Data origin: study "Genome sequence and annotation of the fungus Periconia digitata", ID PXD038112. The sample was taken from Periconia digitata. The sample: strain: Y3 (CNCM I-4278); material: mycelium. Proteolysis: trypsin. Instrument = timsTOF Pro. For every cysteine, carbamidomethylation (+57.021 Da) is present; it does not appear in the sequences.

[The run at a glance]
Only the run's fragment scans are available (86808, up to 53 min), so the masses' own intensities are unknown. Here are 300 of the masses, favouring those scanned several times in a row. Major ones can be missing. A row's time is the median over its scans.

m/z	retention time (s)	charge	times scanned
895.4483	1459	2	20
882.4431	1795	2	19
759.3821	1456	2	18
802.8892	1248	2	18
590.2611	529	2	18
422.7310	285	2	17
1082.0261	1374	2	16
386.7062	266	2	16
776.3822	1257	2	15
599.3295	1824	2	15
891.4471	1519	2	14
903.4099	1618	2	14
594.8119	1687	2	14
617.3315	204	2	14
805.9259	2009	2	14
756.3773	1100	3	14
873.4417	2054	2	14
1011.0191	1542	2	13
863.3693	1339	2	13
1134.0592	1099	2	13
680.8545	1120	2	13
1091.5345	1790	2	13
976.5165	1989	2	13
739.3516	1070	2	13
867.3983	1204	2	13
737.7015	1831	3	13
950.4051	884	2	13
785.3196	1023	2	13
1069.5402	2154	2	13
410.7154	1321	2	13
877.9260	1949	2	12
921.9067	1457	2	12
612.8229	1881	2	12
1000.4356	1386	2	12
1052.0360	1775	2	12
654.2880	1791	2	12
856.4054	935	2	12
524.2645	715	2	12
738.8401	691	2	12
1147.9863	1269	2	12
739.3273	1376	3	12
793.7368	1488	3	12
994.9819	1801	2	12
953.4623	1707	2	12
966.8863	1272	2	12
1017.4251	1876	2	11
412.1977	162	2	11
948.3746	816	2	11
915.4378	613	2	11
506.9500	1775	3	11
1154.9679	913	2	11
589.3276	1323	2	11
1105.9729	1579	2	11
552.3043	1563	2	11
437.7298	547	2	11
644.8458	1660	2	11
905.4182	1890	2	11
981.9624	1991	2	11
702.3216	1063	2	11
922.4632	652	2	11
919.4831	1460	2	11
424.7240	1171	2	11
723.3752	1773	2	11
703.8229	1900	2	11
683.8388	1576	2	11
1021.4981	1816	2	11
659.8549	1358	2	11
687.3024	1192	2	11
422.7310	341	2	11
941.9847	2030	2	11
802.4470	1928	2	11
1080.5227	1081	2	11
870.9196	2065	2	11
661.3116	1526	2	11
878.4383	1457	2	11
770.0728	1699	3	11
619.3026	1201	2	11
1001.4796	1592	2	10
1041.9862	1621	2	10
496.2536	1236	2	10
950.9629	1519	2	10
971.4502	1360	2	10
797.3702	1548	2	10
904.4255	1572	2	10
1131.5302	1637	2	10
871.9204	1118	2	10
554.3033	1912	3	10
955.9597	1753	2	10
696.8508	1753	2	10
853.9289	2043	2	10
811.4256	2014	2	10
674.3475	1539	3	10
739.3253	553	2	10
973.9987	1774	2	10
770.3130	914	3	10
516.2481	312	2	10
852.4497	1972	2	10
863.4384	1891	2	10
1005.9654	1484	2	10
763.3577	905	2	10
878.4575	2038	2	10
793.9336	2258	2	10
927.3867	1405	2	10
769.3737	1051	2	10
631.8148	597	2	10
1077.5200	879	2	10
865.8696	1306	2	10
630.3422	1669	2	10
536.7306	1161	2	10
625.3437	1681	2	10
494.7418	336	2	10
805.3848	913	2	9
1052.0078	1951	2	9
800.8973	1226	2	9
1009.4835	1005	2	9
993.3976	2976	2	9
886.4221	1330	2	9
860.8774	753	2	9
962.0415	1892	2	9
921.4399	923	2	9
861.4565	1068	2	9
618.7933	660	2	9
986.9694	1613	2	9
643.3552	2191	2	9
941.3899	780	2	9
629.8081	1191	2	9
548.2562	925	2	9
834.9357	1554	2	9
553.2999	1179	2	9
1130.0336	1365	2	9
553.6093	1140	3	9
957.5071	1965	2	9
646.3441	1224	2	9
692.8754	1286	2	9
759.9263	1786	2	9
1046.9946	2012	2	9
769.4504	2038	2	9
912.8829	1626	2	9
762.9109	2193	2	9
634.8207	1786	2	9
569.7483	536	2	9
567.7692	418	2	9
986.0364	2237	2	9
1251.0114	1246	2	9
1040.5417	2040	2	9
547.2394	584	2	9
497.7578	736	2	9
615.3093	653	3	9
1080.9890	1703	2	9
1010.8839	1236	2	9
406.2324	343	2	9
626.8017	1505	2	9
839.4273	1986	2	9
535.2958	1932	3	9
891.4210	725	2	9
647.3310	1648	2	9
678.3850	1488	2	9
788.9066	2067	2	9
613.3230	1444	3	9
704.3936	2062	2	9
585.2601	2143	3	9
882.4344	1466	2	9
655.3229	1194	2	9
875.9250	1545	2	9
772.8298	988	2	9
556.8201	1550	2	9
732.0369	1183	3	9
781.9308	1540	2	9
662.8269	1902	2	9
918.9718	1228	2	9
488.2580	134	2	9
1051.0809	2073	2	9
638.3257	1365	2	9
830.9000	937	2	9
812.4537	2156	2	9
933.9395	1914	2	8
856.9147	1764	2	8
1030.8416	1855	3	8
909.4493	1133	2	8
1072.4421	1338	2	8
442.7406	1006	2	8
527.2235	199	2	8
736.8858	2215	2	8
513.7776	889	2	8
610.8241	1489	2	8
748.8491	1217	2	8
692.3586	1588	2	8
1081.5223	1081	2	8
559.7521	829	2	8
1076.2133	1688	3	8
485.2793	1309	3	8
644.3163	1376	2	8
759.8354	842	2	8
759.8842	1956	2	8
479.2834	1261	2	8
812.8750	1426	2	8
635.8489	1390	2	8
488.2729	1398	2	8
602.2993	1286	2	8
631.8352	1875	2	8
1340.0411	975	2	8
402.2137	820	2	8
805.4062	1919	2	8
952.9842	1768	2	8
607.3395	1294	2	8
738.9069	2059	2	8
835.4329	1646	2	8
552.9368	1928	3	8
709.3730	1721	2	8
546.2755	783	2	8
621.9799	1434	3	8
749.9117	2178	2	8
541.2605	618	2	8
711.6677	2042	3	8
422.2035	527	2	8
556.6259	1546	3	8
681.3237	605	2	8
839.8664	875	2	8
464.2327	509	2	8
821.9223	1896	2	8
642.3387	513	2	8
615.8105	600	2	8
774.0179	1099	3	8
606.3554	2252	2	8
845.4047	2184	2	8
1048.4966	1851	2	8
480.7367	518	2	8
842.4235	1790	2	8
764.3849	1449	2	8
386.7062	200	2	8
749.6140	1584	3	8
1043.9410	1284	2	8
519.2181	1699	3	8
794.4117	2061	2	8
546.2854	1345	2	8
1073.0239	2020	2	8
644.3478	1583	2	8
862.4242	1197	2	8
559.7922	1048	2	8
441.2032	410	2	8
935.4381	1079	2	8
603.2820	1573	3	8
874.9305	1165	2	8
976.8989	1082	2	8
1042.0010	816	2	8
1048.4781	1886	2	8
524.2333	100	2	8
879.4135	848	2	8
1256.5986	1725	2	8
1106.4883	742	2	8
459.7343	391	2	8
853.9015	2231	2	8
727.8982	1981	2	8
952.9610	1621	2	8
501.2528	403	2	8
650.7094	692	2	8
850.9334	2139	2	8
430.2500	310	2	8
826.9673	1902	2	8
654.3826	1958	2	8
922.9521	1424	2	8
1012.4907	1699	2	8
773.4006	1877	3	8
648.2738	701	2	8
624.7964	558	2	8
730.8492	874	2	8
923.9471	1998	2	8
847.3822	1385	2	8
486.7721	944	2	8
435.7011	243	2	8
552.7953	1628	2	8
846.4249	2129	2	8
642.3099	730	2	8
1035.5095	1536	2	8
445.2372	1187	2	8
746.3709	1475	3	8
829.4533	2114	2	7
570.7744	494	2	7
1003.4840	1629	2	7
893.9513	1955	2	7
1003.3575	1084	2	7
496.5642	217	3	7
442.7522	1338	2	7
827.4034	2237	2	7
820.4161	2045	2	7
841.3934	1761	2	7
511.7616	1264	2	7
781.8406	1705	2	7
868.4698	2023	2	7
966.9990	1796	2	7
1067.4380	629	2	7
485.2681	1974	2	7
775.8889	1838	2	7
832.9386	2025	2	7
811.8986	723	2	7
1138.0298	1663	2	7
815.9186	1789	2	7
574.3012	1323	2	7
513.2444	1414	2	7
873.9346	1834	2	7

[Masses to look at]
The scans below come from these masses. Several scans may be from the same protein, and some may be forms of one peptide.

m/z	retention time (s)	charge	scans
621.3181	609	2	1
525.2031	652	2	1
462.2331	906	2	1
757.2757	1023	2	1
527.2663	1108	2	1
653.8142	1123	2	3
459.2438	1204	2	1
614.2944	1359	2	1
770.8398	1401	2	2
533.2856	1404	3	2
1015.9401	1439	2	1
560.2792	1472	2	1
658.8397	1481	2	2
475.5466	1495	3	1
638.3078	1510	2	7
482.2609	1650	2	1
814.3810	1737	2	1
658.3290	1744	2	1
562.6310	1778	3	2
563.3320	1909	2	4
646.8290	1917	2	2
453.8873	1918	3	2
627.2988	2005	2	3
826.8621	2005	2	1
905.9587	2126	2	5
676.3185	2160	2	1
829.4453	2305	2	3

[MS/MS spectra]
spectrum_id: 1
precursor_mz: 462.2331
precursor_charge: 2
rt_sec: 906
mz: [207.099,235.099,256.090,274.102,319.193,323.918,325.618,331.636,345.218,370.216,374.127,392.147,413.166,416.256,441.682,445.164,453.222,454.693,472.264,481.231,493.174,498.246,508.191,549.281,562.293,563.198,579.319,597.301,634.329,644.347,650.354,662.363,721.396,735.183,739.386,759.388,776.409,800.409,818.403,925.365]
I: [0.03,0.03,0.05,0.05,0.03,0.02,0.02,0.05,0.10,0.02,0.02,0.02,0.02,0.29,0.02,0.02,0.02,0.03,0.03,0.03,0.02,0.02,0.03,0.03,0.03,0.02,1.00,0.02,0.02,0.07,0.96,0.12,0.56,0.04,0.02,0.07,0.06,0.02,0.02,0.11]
ID: DSAAYALGR, probability 0.99
Source protein: Importin-95 (PDIGIT_LOCUS9614, A0A9W4UHX7)
Fragment assignments: {"y_5": 579.32, "y_6": 650.35, "y_7": 721.40, "y_4": 416.26, "y_3": 345.22, "b_3-H2O": 256.09, "b_3": 274.10, "b_5": 508.19, "y_5-NH3": 562.29, "p-H2O++": 453.22}
Likely interfering peptide: FNIETTAK (2+, m/z 462.24): y_3 319.19, y_5 549.28, y_6 662.36, y_7 776.41

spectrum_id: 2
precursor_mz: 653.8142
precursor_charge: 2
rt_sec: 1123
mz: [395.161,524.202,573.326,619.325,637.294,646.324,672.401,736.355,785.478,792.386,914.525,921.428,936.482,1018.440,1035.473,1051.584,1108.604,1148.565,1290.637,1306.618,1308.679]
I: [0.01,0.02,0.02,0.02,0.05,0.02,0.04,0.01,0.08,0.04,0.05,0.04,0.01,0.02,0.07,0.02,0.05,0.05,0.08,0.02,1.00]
ID: SAINENSMVDVK, probability 0.90
Source protein: Survival factor 1 (PDIGIT_LOCUS5587, A0A9W4UCP5)
Fragment assignments: {"y_9": 1035.47, "y_10": 1148.57, "y_7": 792.39, "y_8": 921.43, "y_9-NH3": 1018.44}

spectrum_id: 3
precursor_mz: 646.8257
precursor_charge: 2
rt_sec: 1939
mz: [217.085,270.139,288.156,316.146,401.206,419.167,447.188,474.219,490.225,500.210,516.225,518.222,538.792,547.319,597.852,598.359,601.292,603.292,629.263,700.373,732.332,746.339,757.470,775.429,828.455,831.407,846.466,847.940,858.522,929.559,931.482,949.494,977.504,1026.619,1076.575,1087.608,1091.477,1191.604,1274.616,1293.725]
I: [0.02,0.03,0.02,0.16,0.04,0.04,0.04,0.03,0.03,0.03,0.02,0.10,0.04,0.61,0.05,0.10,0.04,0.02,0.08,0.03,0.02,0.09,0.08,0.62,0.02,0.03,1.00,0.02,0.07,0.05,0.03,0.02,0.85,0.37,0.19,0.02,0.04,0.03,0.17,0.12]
ID: TDVMAEVPGFVK, probability 0.99
Source protein: Survival factor 1 (PDIGIT_LOCUS5587, A0A9W4UCP5)
Fragment assignments: {"y_8": 846.47, "y_9": 977.50, "y_7": 775.43, "y_5": 547.32, "y_10": 1076.58, "b_3": 316.15, "b_5": 518.22, "b_7": 746.34, "b_6-H2O": 629.26, "b_4": 447.19, "y_10++": 538.79, "y_11": 1191.60, "b_5-H2O": 500.21, "b_2": 217.09, "a_3": 288.16, "y_8-H2O": 828.46}

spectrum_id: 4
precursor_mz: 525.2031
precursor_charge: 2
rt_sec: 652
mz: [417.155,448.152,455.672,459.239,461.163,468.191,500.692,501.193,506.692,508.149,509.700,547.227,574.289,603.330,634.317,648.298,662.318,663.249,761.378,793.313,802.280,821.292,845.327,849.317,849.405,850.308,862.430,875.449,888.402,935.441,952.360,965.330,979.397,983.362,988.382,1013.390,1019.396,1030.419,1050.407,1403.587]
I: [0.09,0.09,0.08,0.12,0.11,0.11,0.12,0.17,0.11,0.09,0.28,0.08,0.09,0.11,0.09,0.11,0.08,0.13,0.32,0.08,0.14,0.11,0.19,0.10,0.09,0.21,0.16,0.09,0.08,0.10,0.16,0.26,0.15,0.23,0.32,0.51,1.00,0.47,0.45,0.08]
ID: not identified

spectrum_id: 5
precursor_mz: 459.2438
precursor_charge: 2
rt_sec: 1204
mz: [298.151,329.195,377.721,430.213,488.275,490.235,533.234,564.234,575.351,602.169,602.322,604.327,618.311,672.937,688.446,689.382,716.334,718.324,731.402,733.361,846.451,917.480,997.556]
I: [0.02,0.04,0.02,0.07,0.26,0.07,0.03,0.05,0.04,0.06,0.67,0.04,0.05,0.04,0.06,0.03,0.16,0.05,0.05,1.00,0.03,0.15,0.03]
ID: ALMNLAER, probability 0.99
Source protein: Importin-95 (PDIGIT_LOCUS9614, A0A9W4UHX7)
Fragment assignments: {"y_6": 733.36, "y_5": 602.32, "y_4": 488.28, "y_6-NH3": 716.33, "p": 917.48, "b_4": 430.21, "y_7": 846.45, "b_3-H2O": 298.15}

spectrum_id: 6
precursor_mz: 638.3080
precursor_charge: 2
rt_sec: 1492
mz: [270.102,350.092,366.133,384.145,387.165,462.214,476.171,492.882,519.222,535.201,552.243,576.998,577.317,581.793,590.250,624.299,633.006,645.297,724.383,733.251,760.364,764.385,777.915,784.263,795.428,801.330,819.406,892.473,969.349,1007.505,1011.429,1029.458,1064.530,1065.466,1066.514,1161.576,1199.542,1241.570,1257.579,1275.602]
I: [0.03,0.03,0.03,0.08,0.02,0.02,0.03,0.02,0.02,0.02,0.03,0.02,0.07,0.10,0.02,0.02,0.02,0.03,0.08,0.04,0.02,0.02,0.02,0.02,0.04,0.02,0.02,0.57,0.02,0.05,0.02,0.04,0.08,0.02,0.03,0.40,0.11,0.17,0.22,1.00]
ID: NPGDPAFSELTK, probability 0.99
Source protein: Survival factor 1 (PDIGIT_LOCUS5587, A0A9W4UCP5)
Fragment assignments: {"y_8": 892.47, "y_11": 1161.58, "y_6": 724.38, "y_10": 1064.53, "b_4": 384.15, "y_5": 577.32, "y_9": 1007.51, "y_7": 795.43, "b_6": 552.24, "b_10-NH3": 1011.43}

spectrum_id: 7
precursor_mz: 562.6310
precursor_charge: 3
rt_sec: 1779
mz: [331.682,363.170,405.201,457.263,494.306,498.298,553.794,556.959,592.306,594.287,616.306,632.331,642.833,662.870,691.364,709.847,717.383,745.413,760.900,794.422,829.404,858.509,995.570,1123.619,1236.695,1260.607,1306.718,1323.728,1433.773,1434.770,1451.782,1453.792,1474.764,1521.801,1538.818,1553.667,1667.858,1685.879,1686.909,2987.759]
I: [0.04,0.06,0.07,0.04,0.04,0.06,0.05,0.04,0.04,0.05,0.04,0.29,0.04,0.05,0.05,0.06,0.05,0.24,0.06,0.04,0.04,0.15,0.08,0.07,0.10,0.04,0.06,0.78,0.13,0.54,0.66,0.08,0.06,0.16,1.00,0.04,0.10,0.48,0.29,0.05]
ID: FSQSIQHLLQVTER, probability 0.99
Source protein: Importin-95 (PDIGIT_LOCUS9614, A0A9W4UHX7)
Fragment assignments: {"y_13": 1538.82, "y_11": 1323.73, "y_12": 1451.78, "y_12-NH3": 1434.77, "p": 1685.88, "y_5": 632.33, "y_6": 745.41, "y_13-NH3": 1521.80, "y_7": 858.51, "y_12-H2O": 1433.77, "y_10": 1236.70, "y_8": 995.57, "y_9": 1123.62, "y_3": 405.20, "y_11-NH3": 1306.72, "y_13-H2O++": 760.90, "b_3": 363.17, "y_12-H2O++": 717.38, "y_9-NH3++": 553.79, "p-NH3+++": 556.96}

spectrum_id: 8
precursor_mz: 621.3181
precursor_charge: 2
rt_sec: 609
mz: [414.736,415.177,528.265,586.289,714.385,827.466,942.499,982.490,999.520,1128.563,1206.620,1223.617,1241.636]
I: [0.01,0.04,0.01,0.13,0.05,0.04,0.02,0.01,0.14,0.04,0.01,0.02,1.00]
ID: LEGDIKPQADR, probability 0.99
Source protein: Importin-95 (PDIGIT_LOCUS9614, A0A9W4UHX7)
Fragment assignments: {"p": 1241.64, "y_9": 999.52, "y_5": 586.29, "y_6": 714.39, "b_4": 415.18, "y_7": 827.47, "y_10": 1128.56, "y_8": 942.50, "y_9-NH3": 982.49, "b_5": 528.27}

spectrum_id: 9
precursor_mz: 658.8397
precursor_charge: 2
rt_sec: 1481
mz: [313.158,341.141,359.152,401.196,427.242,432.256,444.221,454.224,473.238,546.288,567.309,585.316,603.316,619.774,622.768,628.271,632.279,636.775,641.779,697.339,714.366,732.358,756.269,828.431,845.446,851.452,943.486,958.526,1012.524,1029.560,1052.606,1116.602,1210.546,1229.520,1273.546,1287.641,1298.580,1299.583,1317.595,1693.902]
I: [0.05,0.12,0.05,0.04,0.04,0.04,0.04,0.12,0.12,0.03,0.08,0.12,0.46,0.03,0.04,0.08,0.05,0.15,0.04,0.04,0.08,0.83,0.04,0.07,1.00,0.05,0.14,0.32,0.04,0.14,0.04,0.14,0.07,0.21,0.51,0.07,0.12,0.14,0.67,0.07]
ID: EASALLEGNLGSR, probability 0.99
Source protein: Survival factor 1 (PDIGIT_LOCUS5587, A0A9W4UCP5)
Fragment assignments: {"y_8": 845.45, "y_7": 732.36, "y_6": 603.32, "y_9": 958.53, "y_10": 1029.56, "y_11": 1116.60, "b_5-H2O": 454.22, "b_4-H2O": 341.14, "b_6": 585.32, "b_6-H2O": 567.31, "b_7": 714.37, "y_8-NH3": 828.43, "b_4": 359.15, "y_4": 432.26, "y_10-NH3": 1012.52, "y_5": 546.29}

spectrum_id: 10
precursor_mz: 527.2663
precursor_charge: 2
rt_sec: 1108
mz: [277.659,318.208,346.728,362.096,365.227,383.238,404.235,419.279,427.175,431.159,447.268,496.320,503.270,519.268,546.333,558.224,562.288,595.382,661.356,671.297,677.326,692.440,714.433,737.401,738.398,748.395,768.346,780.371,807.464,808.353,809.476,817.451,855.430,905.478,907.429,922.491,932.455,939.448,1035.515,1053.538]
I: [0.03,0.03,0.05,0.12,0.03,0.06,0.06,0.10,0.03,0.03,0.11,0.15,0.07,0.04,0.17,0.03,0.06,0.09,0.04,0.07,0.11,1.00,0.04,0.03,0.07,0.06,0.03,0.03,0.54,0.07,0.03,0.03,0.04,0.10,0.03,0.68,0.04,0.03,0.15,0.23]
ID: MDDPVLHVK, probability 0.99
Source protein: Importin-95 (PDIGIT_LOCUS9614, A0A9W4UHX7)
Fragment assignments: {"y_6": 692.44, "y_8": 922.49, "y_7": 807.46, "int PVLHV": 546.33, "y_4": 496.32, "b_3": 362.10, "int PVLH": 447.27, "y_8-NH3": 905.48, "y_5": 595.38, "b_7": 808.35, "b_6": 671.30, "y_3": 383.24, "y_7++": 404.24, "y_6++": 346.73, "b_8": 907.43, "y_3-H2O": 365.23, "b_5": 558.22, "int DDPV": 427.18}

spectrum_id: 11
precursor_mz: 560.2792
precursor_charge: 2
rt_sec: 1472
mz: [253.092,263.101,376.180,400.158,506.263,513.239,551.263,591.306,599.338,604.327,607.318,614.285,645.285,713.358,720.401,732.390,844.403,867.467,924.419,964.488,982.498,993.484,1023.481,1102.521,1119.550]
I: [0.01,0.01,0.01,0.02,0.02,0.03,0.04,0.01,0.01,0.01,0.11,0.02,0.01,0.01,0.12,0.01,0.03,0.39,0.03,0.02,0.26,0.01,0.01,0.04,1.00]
ID: HDFLTVMTR, probability 0.99
Source protein: Importin-95 (PDIGIT_LOCUS9614, A0A9W4UHX7)
Fragment assignments: {"p": 1119.55, "y_7": 867.47, "y_8": 982.50, "y_6": 720.40, "y_5": 607.32, "b_4": 513.24, "b_7": 844.40, "y_4": 506.26, "y_8-H2O": 964.49, "b_3": 400.16, "b_5": 614.29, "b_2": 253.09, "b_6": 713.36, "int DF": 263.10}

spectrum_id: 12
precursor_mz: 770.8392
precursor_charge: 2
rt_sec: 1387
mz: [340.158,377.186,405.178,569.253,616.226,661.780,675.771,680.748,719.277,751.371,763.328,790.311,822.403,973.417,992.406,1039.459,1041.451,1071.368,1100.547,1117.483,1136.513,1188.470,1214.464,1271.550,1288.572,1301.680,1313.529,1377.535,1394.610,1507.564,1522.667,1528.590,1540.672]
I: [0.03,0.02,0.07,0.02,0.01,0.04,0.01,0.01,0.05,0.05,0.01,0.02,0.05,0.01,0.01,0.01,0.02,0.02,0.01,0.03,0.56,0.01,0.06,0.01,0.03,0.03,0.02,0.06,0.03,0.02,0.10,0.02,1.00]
ID: FAGEPGCASNPLSPH, probability 0.90
Source protein: Importin-95 (PDIGIT_LOCUS9614, A0A9W4UHX7)
Fragment assignments: {"p": 1540.67, "y_11": 1136.51, "b_4": 405.18, "y_7": 751.37, "y_8": 822.40, "b_7": 719.28, "y_3": 340.16, "b_13": 1288.57, "b_8": 790.31, "y_10": 1039.46, "b_13-NH3": 1271.55}

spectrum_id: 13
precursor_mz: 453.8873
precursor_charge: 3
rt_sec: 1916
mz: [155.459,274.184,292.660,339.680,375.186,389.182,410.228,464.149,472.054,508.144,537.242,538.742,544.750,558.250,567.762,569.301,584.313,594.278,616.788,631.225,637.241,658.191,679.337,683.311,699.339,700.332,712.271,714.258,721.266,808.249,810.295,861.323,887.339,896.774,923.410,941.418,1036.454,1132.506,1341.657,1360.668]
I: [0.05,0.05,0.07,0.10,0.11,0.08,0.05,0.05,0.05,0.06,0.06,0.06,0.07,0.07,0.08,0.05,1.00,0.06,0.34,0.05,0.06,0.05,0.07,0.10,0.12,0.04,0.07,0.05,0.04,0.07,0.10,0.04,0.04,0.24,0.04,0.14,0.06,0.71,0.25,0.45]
ID: no peptide assigned

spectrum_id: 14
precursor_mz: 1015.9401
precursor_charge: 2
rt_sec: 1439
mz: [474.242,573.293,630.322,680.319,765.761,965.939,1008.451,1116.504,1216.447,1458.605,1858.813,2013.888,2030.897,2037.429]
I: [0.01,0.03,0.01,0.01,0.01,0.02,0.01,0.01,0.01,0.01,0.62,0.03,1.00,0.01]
ID: TAPGFVGGNDGYTNYGTDPK, probability 0.90
Source protein: Survival factor 1 (PDIGIT_LOCUS5587, A0A9W4UCP5)
Fragment assignments: {"p": 2030.90, "y_18": 1858.81, "b_6": 573.29, "y_14": 1458.61, "b_7": 630.32, "y_6": 680.32}

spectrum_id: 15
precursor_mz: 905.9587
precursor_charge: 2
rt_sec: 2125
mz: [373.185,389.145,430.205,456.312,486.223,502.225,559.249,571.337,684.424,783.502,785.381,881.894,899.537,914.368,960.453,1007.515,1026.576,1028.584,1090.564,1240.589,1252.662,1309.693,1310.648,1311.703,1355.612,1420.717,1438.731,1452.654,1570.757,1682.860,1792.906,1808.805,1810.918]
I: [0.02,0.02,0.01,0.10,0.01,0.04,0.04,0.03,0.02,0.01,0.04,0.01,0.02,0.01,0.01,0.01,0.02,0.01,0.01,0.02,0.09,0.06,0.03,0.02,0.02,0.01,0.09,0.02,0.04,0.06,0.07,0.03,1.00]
ID: GAIMEGPEENVLDPLVK, probability 0.99
Source protein: Importin-95 (PDIGIT_LOCUS9614, A0A9W4UHX7)
Fragment assignments: {"p": 1810.92, "y_4": 456.31, "y_13": 1438.73, "y_11": 1252.66, "y_15": 1682.86, "y_12": 1309.69, "b_5": 502.23, "b_6": 559.25, "y_14++": 785.38, "y_5": 571.34, "b_12": 1240.59, "b_4": 373.19, "y_6": 684.42, "b_13": 1355.61, "b_14": 1452.65, "y_9": 1026.58, "y_7": 783.50, "y_13-H2O": 1420.72, "b_9": 914.37}

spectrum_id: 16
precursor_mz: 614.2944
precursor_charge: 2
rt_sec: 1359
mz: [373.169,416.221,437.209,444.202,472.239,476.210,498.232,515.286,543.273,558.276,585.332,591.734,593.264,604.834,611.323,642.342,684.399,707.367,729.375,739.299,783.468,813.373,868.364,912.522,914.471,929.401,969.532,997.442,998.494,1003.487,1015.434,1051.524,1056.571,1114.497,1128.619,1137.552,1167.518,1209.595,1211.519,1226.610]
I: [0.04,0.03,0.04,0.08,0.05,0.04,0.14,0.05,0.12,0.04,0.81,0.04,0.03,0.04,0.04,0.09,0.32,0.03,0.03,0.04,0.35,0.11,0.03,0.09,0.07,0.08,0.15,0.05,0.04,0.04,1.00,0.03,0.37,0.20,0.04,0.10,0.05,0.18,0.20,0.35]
ID: IVSDDSLGYMK, probability 0.99
Source protein: Phosphoribosylaminoimidazole-succinocarboxamide synthase (PDIGIT_LOCUS9199, A0A9W4XLL0)
Fragment assignments: {"y_9": 1015.43, "y_10": 1114.50, "y_4": 498.23, "y_7": 813.37, "y_5": 611.32, "int DSLG": 373.17}
Likely interfering peptide: VASGEVVPEALR (2+, m/z 613.83): b_5 444.20, b_6 543.27, y_5 585.33, b_7 642.34, y_6 684.40, y_7 783.47, y_9 969.53

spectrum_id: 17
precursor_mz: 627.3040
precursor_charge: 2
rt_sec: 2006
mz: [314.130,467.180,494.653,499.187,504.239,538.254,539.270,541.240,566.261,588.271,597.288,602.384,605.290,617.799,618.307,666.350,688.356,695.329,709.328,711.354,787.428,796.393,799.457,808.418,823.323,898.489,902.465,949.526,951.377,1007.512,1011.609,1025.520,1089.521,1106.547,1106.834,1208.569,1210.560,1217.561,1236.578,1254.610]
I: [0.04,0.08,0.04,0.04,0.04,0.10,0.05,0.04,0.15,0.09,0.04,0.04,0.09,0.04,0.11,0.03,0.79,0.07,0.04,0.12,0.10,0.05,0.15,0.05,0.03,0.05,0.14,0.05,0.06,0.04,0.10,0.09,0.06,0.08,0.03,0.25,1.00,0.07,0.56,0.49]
ID: FGFDVPDTLSR, probability 0.90
Source protein: CNH domain-containing protein (PDIGIT_LOCUS9598, A0A9W4UHW6)
Fragment assignments: {"y_6": 688.36, "b_5": 566.26, "y_8": 902.47, "p-H2O++": 618.31, "y_7": 787.43, "y_10": 1106.55, "y_10-NH3": 1089.52}

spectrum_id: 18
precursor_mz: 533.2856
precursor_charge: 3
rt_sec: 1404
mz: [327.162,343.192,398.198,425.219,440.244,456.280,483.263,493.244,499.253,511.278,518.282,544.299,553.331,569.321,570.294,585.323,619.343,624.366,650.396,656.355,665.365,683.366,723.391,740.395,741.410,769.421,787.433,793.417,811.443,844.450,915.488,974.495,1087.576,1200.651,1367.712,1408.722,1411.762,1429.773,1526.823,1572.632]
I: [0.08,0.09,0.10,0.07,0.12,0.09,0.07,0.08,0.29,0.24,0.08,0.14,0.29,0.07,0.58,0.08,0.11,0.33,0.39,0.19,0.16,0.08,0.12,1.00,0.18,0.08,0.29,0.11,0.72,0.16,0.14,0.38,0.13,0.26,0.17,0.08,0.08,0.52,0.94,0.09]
ID: GPATAGSLRAELNELV, probability 0.55
Source protein: CNH domain-containing protein (PDIGIT_LOCUS9598, A0A9W4UHW6), if the peptide is right
Fragment assignments: {"b_9": 811.44, "y_7": 787.43, "y_11": 1200.65, "b_14": 1367.71, "b_9-H2O": 793.42, "b_5": 398.20, "b_4": 327.16, "y_7-H2O": 769.42, "y_5-H2O": 569.32}

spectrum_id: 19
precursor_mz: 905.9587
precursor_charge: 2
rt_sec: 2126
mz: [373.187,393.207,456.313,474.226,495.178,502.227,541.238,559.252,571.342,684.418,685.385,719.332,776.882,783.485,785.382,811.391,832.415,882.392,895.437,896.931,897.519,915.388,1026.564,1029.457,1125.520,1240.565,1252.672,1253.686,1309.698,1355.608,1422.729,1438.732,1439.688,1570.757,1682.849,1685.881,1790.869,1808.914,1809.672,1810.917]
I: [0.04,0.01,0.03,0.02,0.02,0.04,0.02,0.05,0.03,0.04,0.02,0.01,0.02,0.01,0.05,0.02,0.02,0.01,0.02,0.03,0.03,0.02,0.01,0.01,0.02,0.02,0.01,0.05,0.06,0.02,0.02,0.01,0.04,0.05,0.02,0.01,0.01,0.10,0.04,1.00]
Same precursor as scan 15 and at about the same time. Recurring here: scan 15's y_6, y_7, y_9, y_11, y_12, y_13, y_14++ and y_15.
ID: GAIMEGPEENVLDPLVK, probability 0.99
Source protein: Importin-95 (PDIGIT_LOCUS9614, A0A9W4UHX7)
Fragment assignments: {"p": 1810.92, "y_12": 1309.70, "b_6": 559.25, "y_14++": 785.38, "b_5": 502.23, "b_4": 373.19, "y_6": 684.42, "y_4": 456.31, "y_8": 897.52, "y_5": 571.34, "b_13": 1355.61, "y_14-NH3++": 776.88, "b_12": 1240.57, "y_15": 1682.85, "b_6-H2O": 541.24, "y_7": 783.49, "y_11": 1252.67, "y_13": 1438.73, "y_9": 1026.56}

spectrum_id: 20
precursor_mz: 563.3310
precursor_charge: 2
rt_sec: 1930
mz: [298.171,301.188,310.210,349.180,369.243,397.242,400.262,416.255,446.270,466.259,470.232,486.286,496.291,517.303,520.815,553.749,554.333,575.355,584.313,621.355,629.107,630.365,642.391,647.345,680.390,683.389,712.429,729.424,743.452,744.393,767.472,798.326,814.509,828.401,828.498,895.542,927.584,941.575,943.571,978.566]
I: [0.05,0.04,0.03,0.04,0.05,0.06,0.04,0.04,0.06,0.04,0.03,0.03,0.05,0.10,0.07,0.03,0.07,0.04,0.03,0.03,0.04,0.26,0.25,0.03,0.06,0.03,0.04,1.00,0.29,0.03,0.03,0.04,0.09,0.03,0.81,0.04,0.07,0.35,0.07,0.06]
ID: SPLVVRLDAR, probability 0.65
Source protein: CNH domain-containing protein (PDIGIT_LOCUS9598, A0A9W4UHW6), if the peptide is right
Fragment assignments: {"y_6": 729.42, "y_7": 828.50, "y_8": 941.58, "y_5": 630.37, "p-H2O++": 554.33, "b_4": 397.24, "a_4": 369.24, "b_3": 298.17, "int PLV": 310.21}

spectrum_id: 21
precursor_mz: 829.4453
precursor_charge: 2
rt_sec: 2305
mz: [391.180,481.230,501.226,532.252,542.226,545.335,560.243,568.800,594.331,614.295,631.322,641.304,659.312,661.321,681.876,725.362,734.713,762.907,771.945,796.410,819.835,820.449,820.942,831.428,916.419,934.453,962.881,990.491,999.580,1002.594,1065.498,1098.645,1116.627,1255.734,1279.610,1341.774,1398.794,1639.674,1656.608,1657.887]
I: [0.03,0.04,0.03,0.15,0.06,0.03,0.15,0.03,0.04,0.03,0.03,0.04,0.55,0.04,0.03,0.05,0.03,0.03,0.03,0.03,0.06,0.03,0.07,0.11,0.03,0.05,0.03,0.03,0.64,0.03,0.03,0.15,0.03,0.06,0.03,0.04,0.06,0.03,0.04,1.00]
ID: CVGSGVVPPVLAFVEK, probability 0.90
Source protein: Importin-95 (PDIGIT_LOCUS9614, A0A9W4UHX7)
Fragment assignments: {"p": 1657.89, "y_9": 999.58, "b_7": 659.31, "y_10": 1098.65, "a_6": 532.25, "b_6": 560.24, "p-NH3++": 820.94, "y_14": 1398.79, "b_6-H2O": 542.23, "b_7-H2O": 641.30, "y_13": 1341.77, "p-H2O++": 820.45, "a_7": 631.32}

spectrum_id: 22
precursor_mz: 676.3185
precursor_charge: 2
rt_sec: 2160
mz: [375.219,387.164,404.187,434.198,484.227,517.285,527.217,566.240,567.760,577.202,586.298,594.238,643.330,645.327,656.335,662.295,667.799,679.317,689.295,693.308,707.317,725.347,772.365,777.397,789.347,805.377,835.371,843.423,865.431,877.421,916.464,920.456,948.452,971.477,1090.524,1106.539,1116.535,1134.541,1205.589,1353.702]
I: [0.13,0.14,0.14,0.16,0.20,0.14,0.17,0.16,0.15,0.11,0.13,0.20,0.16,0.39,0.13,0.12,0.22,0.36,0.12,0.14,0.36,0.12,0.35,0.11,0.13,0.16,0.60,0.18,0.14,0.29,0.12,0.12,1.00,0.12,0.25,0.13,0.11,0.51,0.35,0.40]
ID: AAYQCLQLWAQ, probability 0.99
Source protein: Importin-95 (PDIGIT_LOCUS9614, A0A9W4UHX7)
Fragment assignments: {"b_8": 948.45, "b_7": 835.37, "b_9": 1134.54, "y_5": 645.33, "a_6": 679.32, "b_6": 707.32, "b_10": 1205.59, "b_5": 594.24, "b_4": 434.20, "a_5": 566.24, "y_3-NH3": 387.16, "y_4": 517.29, "y_3": 404.19, "a_9": 1106.54, "b_6-H2O": 689.30, "a_8": 920.46, "b_5-NH3": 577.20, "b_9-H2O": 1116.54}

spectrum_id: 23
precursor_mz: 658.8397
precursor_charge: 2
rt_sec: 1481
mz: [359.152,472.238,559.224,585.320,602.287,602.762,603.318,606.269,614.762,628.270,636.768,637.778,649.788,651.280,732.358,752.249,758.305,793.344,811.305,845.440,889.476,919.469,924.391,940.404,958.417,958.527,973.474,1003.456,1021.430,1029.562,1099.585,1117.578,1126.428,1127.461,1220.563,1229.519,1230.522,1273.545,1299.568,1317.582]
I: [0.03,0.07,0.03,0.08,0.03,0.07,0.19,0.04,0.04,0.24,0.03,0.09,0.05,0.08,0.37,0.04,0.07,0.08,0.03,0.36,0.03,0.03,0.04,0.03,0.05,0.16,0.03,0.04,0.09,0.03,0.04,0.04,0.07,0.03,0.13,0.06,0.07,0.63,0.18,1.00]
The same precursor as scan 9 and at about the same time. Shared peaks include scan 9's b_4, b_6, y_6, y_7, y_8, y_9 and y_10.
ID: EASALLEGNLGSR, probability 0.90
Source protein: Survival factor 1 (PDIGIT_LOCUS5587, A0A9W4UCP5)
Fragment assignments: {"y_7": 732.36, "y_8": 845.44, "y_6": 603.32, "y_9": 958.53, "b_6": 585.32, "b_5": 472.24, "b_4": 359.15, "y_10": 1029.56}

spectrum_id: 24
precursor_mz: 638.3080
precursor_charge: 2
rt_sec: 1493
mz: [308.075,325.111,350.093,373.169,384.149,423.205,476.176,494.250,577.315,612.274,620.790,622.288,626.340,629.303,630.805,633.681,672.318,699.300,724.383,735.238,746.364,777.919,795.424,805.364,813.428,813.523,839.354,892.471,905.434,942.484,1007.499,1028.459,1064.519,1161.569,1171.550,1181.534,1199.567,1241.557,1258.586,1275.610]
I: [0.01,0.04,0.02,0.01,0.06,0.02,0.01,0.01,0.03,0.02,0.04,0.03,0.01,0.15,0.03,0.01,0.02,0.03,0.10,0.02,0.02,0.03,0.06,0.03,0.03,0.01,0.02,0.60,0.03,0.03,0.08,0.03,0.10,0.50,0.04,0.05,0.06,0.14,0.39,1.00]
The same precursor as scan 6 and at about the same time. The peaks in common include that scan's b_4, y_5, y_6, y_7, y_8, y_9, y_10 and y_11.
ID: NPGDPAFSELTK, probability 0.99
Source protein: Survival factor 1 (PDIGIT_LOCUS5587, A0A9W4UCP5)
Fragment assignments: {"p": 1275.61, "y_8": 892.47, "y_11": 1161.57, "p-H2O++": 629.30, "y_10": 1064.52, "y_6": 724.38, "y_9": 1007.50, "b_4": 384.15, "y_7": 795.42, "b_10": 1028.46, "b_7": 699.30, "y_5": 577.32}

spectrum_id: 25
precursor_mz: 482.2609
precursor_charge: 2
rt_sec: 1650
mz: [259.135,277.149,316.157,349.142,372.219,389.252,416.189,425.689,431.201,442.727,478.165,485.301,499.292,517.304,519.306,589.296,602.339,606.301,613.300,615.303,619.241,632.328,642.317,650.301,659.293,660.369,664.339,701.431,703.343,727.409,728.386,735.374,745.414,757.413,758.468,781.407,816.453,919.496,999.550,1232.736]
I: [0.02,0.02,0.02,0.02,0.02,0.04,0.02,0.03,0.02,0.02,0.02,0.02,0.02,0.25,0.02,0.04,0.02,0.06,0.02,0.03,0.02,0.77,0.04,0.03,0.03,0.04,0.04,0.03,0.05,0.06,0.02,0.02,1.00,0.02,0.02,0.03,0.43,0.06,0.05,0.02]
ID: FAIDQLTR, probability 0.99
Source protein: Phosphoribosylaminoimidazole-succinocarboxamide synthase (PDIGIT_LOCUS9199, A0A9W4XLL0)
Fragment assignments: {"y_6": 745.41, "y_5": 632.33, "y_7": 816.45, "y_4": 517.30, "y_6-H2O": 727.41, "y_3": 389.25, "y_5-NH3": 615.30, "y_3-NH3": 372.22, "y_2-NH3": 259.14, "y_6-NH3": 728.39, "y_4-H2O": 499.29}

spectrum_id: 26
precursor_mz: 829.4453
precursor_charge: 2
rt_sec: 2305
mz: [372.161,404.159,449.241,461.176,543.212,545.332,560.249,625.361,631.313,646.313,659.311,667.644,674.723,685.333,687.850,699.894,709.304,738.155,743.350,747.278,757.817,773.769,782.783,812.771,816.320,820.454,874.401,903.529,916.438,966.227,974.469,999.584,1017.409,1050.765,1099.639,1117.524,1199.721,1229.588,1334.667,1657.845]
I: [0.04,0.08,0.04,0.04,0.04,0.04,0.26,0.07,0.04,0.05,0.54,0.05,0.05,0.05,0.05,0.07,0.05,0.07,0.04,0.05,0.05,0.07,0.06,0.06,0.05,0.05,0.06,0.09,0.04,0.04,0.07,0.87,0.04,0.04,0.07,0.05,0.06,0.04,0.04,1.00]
The same precursor as scan 21 and at about the same time. Shared peaks include that scan's b_6, b_7 and y_9.
ID: CVGSGVVPPVLAFVEK, probability 0.80
Source protein: Importin-95 (PDIGIT_LOCUS9614, A0A9W4UHX7), if the peptide is right
Fragment assignments: {"y_9": 999.58, "b_7": 659.31, "b_6": 560.25, "b_4": 404.16, "y_14++": 699.89, "p-H2O++": 820.45, "b_5": 461.18}

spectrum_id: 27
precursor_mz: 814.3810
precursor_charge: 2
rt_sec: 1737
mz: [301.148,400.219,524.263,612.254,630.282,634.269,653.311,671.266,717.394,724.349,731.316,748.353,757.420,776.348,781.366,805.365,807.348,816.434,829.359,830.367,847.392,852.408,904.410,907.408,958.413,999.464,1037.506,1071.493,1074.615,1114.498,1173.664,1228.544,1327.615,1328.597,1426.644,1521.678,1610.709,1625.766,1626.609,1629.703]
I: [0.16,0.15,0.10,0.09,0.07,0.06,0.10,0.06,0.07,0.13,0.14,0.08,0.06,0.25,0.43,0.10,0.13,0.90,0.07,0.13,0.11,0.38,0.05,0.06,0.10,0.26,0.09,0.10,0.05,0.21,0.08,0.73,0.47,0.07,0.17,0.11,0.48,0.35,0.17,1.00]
ID: SNVVNDFAGAETFEK, probability 0.99
Source protein: Phosphoribosylaminoimidazole-succinocarboxamide synthase (PDIGIT_LOCUS9199, A0A9W4XLL0)
Fragment assignments: {"y_11": 1228.54, "y_12": 1327.62, "y_7": 781.37, "y_8": 852.41, "y_9": 999.46, "b_7": 776.35, "y_10": 1114.50, "b_3": 301.15, "b_4": 400.22, "b_8-NH3": 830.37, "y_6": 724.35, "b_8": 847.39, "p-H2O++": 805.37, "b_10-NH3": 958.41, "y_4": 524.26, "y_5": 653.31, "b_6-NH3": 612.25, "a_7": 748.35, "b_9": 904.41}

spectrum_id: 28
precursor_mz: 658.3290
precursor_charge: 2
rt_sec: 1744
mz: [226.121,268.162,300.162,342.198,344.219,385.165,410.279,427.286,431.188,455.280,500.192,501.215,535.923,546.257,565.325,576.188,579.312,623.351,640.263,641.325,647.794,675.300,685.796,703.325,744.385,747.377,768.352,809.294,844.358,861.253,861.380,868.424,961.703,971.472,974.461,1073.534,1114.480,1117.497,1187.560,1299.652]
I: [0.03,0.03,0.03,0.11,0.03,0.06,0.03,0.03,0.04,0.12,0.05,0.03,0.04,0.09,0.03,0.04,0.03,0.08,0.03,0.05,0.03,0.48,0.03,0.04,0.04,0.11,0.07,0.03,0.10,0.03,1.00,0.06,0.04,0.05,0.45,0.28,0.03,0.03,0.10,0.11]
ID: ELVIWEEQNR, probability 0.99
Source protein: Phosphoribosylaminoimidazole-succinocarboxamide synthase (PDIGIT_LOCUS9199, A0A9W4XLL0)
Fragment assignments: {"y_6": 861.38, "y_5": 675.30, "y_7": 974.46, "y_8": 1073.53, "b_4": 455.28, "b_3": 342.20, "y_6-NH3": 844.36, "y_4": 546.26, "b_5-H2O": 623.35, "y_6++": 431.19, "a_4": 427.29}

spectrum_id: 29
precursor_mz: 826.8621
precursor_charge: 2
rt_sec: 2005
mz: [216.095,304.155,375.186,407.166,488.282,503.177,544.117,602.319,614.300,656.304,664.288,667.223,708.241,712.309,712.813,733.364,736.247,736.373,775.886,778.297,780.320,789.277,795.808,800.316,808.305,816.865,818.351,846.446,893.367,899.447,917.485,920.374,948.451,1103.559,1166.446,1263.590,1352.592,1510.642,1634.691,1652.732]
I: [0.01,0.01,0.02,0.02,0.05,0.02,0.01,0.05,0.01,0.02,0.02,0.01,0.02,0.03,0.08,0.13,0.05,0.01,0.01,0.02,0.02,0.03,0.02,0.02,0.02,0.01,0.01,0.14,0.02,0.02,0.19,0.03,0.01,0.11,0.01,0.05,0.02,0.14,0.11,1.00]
Relative to scan 5, the neutral mass is about 735.24 Da heavier. The peaks in common include that scan's y_4, y_5, y_6 and y_7.
ID: AASCCWALMNLAER, probability 0.99
Source protein: Importin-95 (PDIGIT_LOCUS9614, A0A9W4UHX7)
Fragment assignments: {"p": 1652.73, "y_8": 917.49, "y_12": 1510.64, "y_7": 846.45, "y_6": 733.36, "y_9": 1103.56, "y_5": 602.32, "y_4": 488.28, "y_10": 1263.59, "b_6": 736.25, "b_8": 920.37, "b_7-H2O": 789.28, "y_11++": 712.31, "y_2": 304.16, "p-NH3++": 818.35}

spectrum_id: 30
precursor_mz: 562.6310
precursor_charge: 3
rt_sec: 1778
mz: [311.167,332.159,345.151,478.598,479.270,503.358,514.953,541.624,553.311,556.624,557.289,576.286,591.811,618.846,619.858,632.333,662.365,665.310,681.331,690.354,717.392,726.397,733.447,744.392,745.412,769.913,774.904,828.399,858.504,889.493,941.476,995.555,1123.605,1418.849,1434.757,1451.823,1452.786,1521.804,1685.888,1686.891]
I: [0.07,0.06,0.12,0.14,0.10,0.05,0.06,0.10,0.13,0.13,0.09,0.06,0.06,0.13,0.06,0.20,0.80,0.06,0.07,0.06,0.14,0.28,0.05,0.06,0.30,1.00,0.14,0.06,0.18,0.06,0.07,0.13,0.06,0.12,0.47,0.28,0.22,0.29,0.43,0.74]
The same precursor as scan 7 and at about the same time. The peaks in common include that scan's y_5, y_6, y_7, y_8 and y_9.
ID: FSQSIQHLLQVTER, probability 0.99
Source protein: Importin-95 (PDIGIT_LOCUS9614, A0A9W4UHX7)
Fragment assignments: {"y_13++": 769.91, "y_11++": 662.37, "p isotope": 1686.89, "y_12-NH3": 1434.76, "p": 1685.89, "y_6": 745.41, "y_13-NH3": 1521.80, "y_12++": 726.40, "y_5": 632.33, "y_7": 858.50, "y_12-H2O++": 717.39, "y_9-H2O++": 553.31, "y_8": 995.56, "p-H2O+++": 556.62, "y_10++": 618.85, "b_3-H2O": 345.15, "b_8": 941.48, "b_7": 828.40, "b_10++": 591.81, "y_9": 1123.61}

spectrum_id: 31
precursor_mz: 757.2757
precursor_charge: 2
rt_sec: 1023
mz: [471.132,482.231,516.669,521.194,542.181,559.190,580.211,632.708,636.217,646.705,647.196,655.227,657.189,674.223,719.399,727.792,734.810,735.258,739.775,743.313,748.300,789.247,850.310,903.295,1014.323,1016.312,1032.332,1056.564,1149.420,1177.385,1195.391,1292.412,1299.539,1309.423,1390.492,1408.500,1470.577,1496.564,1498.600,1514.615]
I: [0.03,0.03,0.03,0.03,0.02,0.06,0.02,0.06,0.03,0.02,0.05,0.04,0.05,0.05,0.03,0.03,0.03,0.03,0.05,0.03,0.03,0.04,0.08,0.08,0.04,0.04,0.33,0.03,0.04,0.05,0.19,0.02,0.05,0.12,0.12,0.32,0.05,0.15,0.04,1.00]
ID: QDEDADDNEYNVS, probability 0.99
Source protein: Importin-95 (PDIGIT_LOCUS9614, A0A9W4UHX7)
Fragment assignments: {"b_9": 1032.33, "b_12": 1408.50, "b_10": 1195.39, "b_11": 1309.42, "b_12-H2O": 1390.49, "b_8": 903.30, "b_5": 559.19, "b_10-H2O": 1177.39, "b_6-NH3": 657.19, "b_6": 674.22, "b_9-H2O": 1014.32, "b_7": 789.25, "b_4-NH3": 471.13, "int NEYN": 521.19, "b_11-NH3": 1292.41}

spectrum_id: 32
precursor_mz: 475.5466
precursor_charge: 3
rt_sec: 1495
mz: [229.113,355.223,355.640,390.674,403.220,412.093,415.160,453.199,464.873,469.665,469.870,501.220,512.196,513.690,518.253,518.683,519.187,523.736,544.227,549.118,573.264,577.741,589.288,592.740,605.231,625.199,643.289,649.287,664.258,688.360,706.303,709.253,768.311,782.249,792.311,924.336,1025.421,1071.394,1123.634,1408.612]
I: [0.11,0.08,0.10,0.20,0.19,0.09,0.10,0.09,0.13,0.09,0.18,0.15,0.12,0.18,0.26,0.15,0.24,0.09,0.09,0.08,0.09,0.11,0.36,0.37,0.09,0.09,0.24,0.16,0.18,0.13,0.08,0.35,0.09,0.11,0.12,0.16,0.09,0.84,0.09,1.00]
ID: none found

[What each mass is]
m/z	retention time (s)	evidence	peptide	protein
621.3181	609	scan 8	LEGDIKPQADR	Importin-95 (A0A9W4UHX7)
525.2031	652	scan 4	unknown	-
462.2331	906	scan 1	DSAAYALGR	Importin-95 (A0A9W4UHX7)
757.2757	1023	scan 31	QDEDADDNEYNVS	Importin-95 (A0A9W4UHX7)
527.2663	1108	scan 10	MDDPVLHVK	Importin-95 (A0A9W4UHX7)
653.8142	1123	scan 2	SAINENSMVDVK	Survival factor 1 (A0A9W4UCP5)
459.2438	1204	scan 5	ALMNLAER	Importin-95 (A0A9W4UHX7)
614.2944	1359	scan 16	IVSDDSLGYMK	Phosphoribosylaminoimidazole-succinocarboxamide synthase (A0A9W4XLL0)
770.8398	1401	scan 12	FAGEPGCASNPLSPH	Importin-95 (A0A9W4UHX7)
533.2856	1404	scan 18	GPATAGSLRAELNELV (uncertain)	CNH domain-containing protein (A0A9W4UHW6), if the peptide is right
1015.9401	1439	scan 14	TAPGFVGGNDGYTNYGTDPK	Survival factor 1 (A0A9W4UCP5)
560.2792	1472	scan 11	HDFLTVMTR	Importin-95 (A0A9W4UHX7)
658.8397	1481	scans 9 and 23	EASALLEGNLGSR	Survival factor 1 (A0A9W4UCP5)
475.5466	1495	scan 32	unknown	-
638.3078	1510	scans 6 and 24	NPGDPAFSELTK	Survival factor 1 (A0A9W4UCP5)
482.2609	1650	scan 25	FAIDQLTR	Phosphoribosylaminoimidazole-succinocarboxamide synthase (A0A9W4XLL0)
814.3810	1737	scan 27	SNVVNDFAGAETFEK	Phosphoribosylaminoimidazole-succinocarboxamide synthase (A0A9W4XLL0)
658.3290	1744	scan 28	ELVIWEEQNR	Phosphoribosylaminoimidazole-succinocarboxamide synthase (A0A9W4XLL0)
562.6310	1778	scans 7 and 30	FSQSIQHLLQVTER	Importin-95 (A0A9W4UHX7)
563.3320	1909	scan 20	SPLVVRLDAR (uncertain)	CNH domain-containing protein (A0A9W4UHW6), if the peptide is right
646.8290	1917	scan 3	TDVMAEVPGFVK	Survival factor 1 (A0A9W4UCP5)
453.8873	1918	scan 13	unknown	-
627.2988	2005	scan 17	FGFDVPDTLSR	CNH domain-containing protein (A0A9W4UHW6)
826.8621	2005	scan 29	AASCCWALMNLAER	Importin-95 (A0A9W4UHX7)
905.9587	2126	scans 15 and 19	GAIMEGPEENVLDPLVK	Importin-95 (A0A9W4UHX7)
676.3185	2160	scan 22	AAYQCLQLWAQ	Importin-95 (A0A9W4UHX7)
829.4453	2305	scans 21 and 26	CVGSGVVPPVLAFVEK	Importin-95 (A0A9W4UHX7)

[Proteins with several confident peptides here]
- Scans 1, 5, 7, 8, 10, 11, 12, 15, 19, 21, 22, 29, 30 and 31: 12 peptides of Importin-95 (PDIGIT_LOCUS9614, A0A9W4UHX7). These scans cover residues 335-347, 349-375, 393-409, 419-436, 469-511, 589-599 and 829-837 of its 866 residues. Scan 26 may belong here too.
- Scans 2, 3, 6, 9, 14, 23 and 24: 5 peptides of Survival factor 1 (PDIGIT_LOCUS5587, A0A9W4UCP5). These scans cover residues 31-42, 140-151, 155-174, 306-318 and 322-333 of its 378 residues.
- Scans 16, 25, 27 and 28: 4 peptides of Phosphoribosylaminoimidazole-succinocarboxamide synthase (PDIGIT_LOCUS9199, A0A9W4XLL0). These scans cover residues 146-153, 189-199, 466-480 and 873-882 of its 890 residues.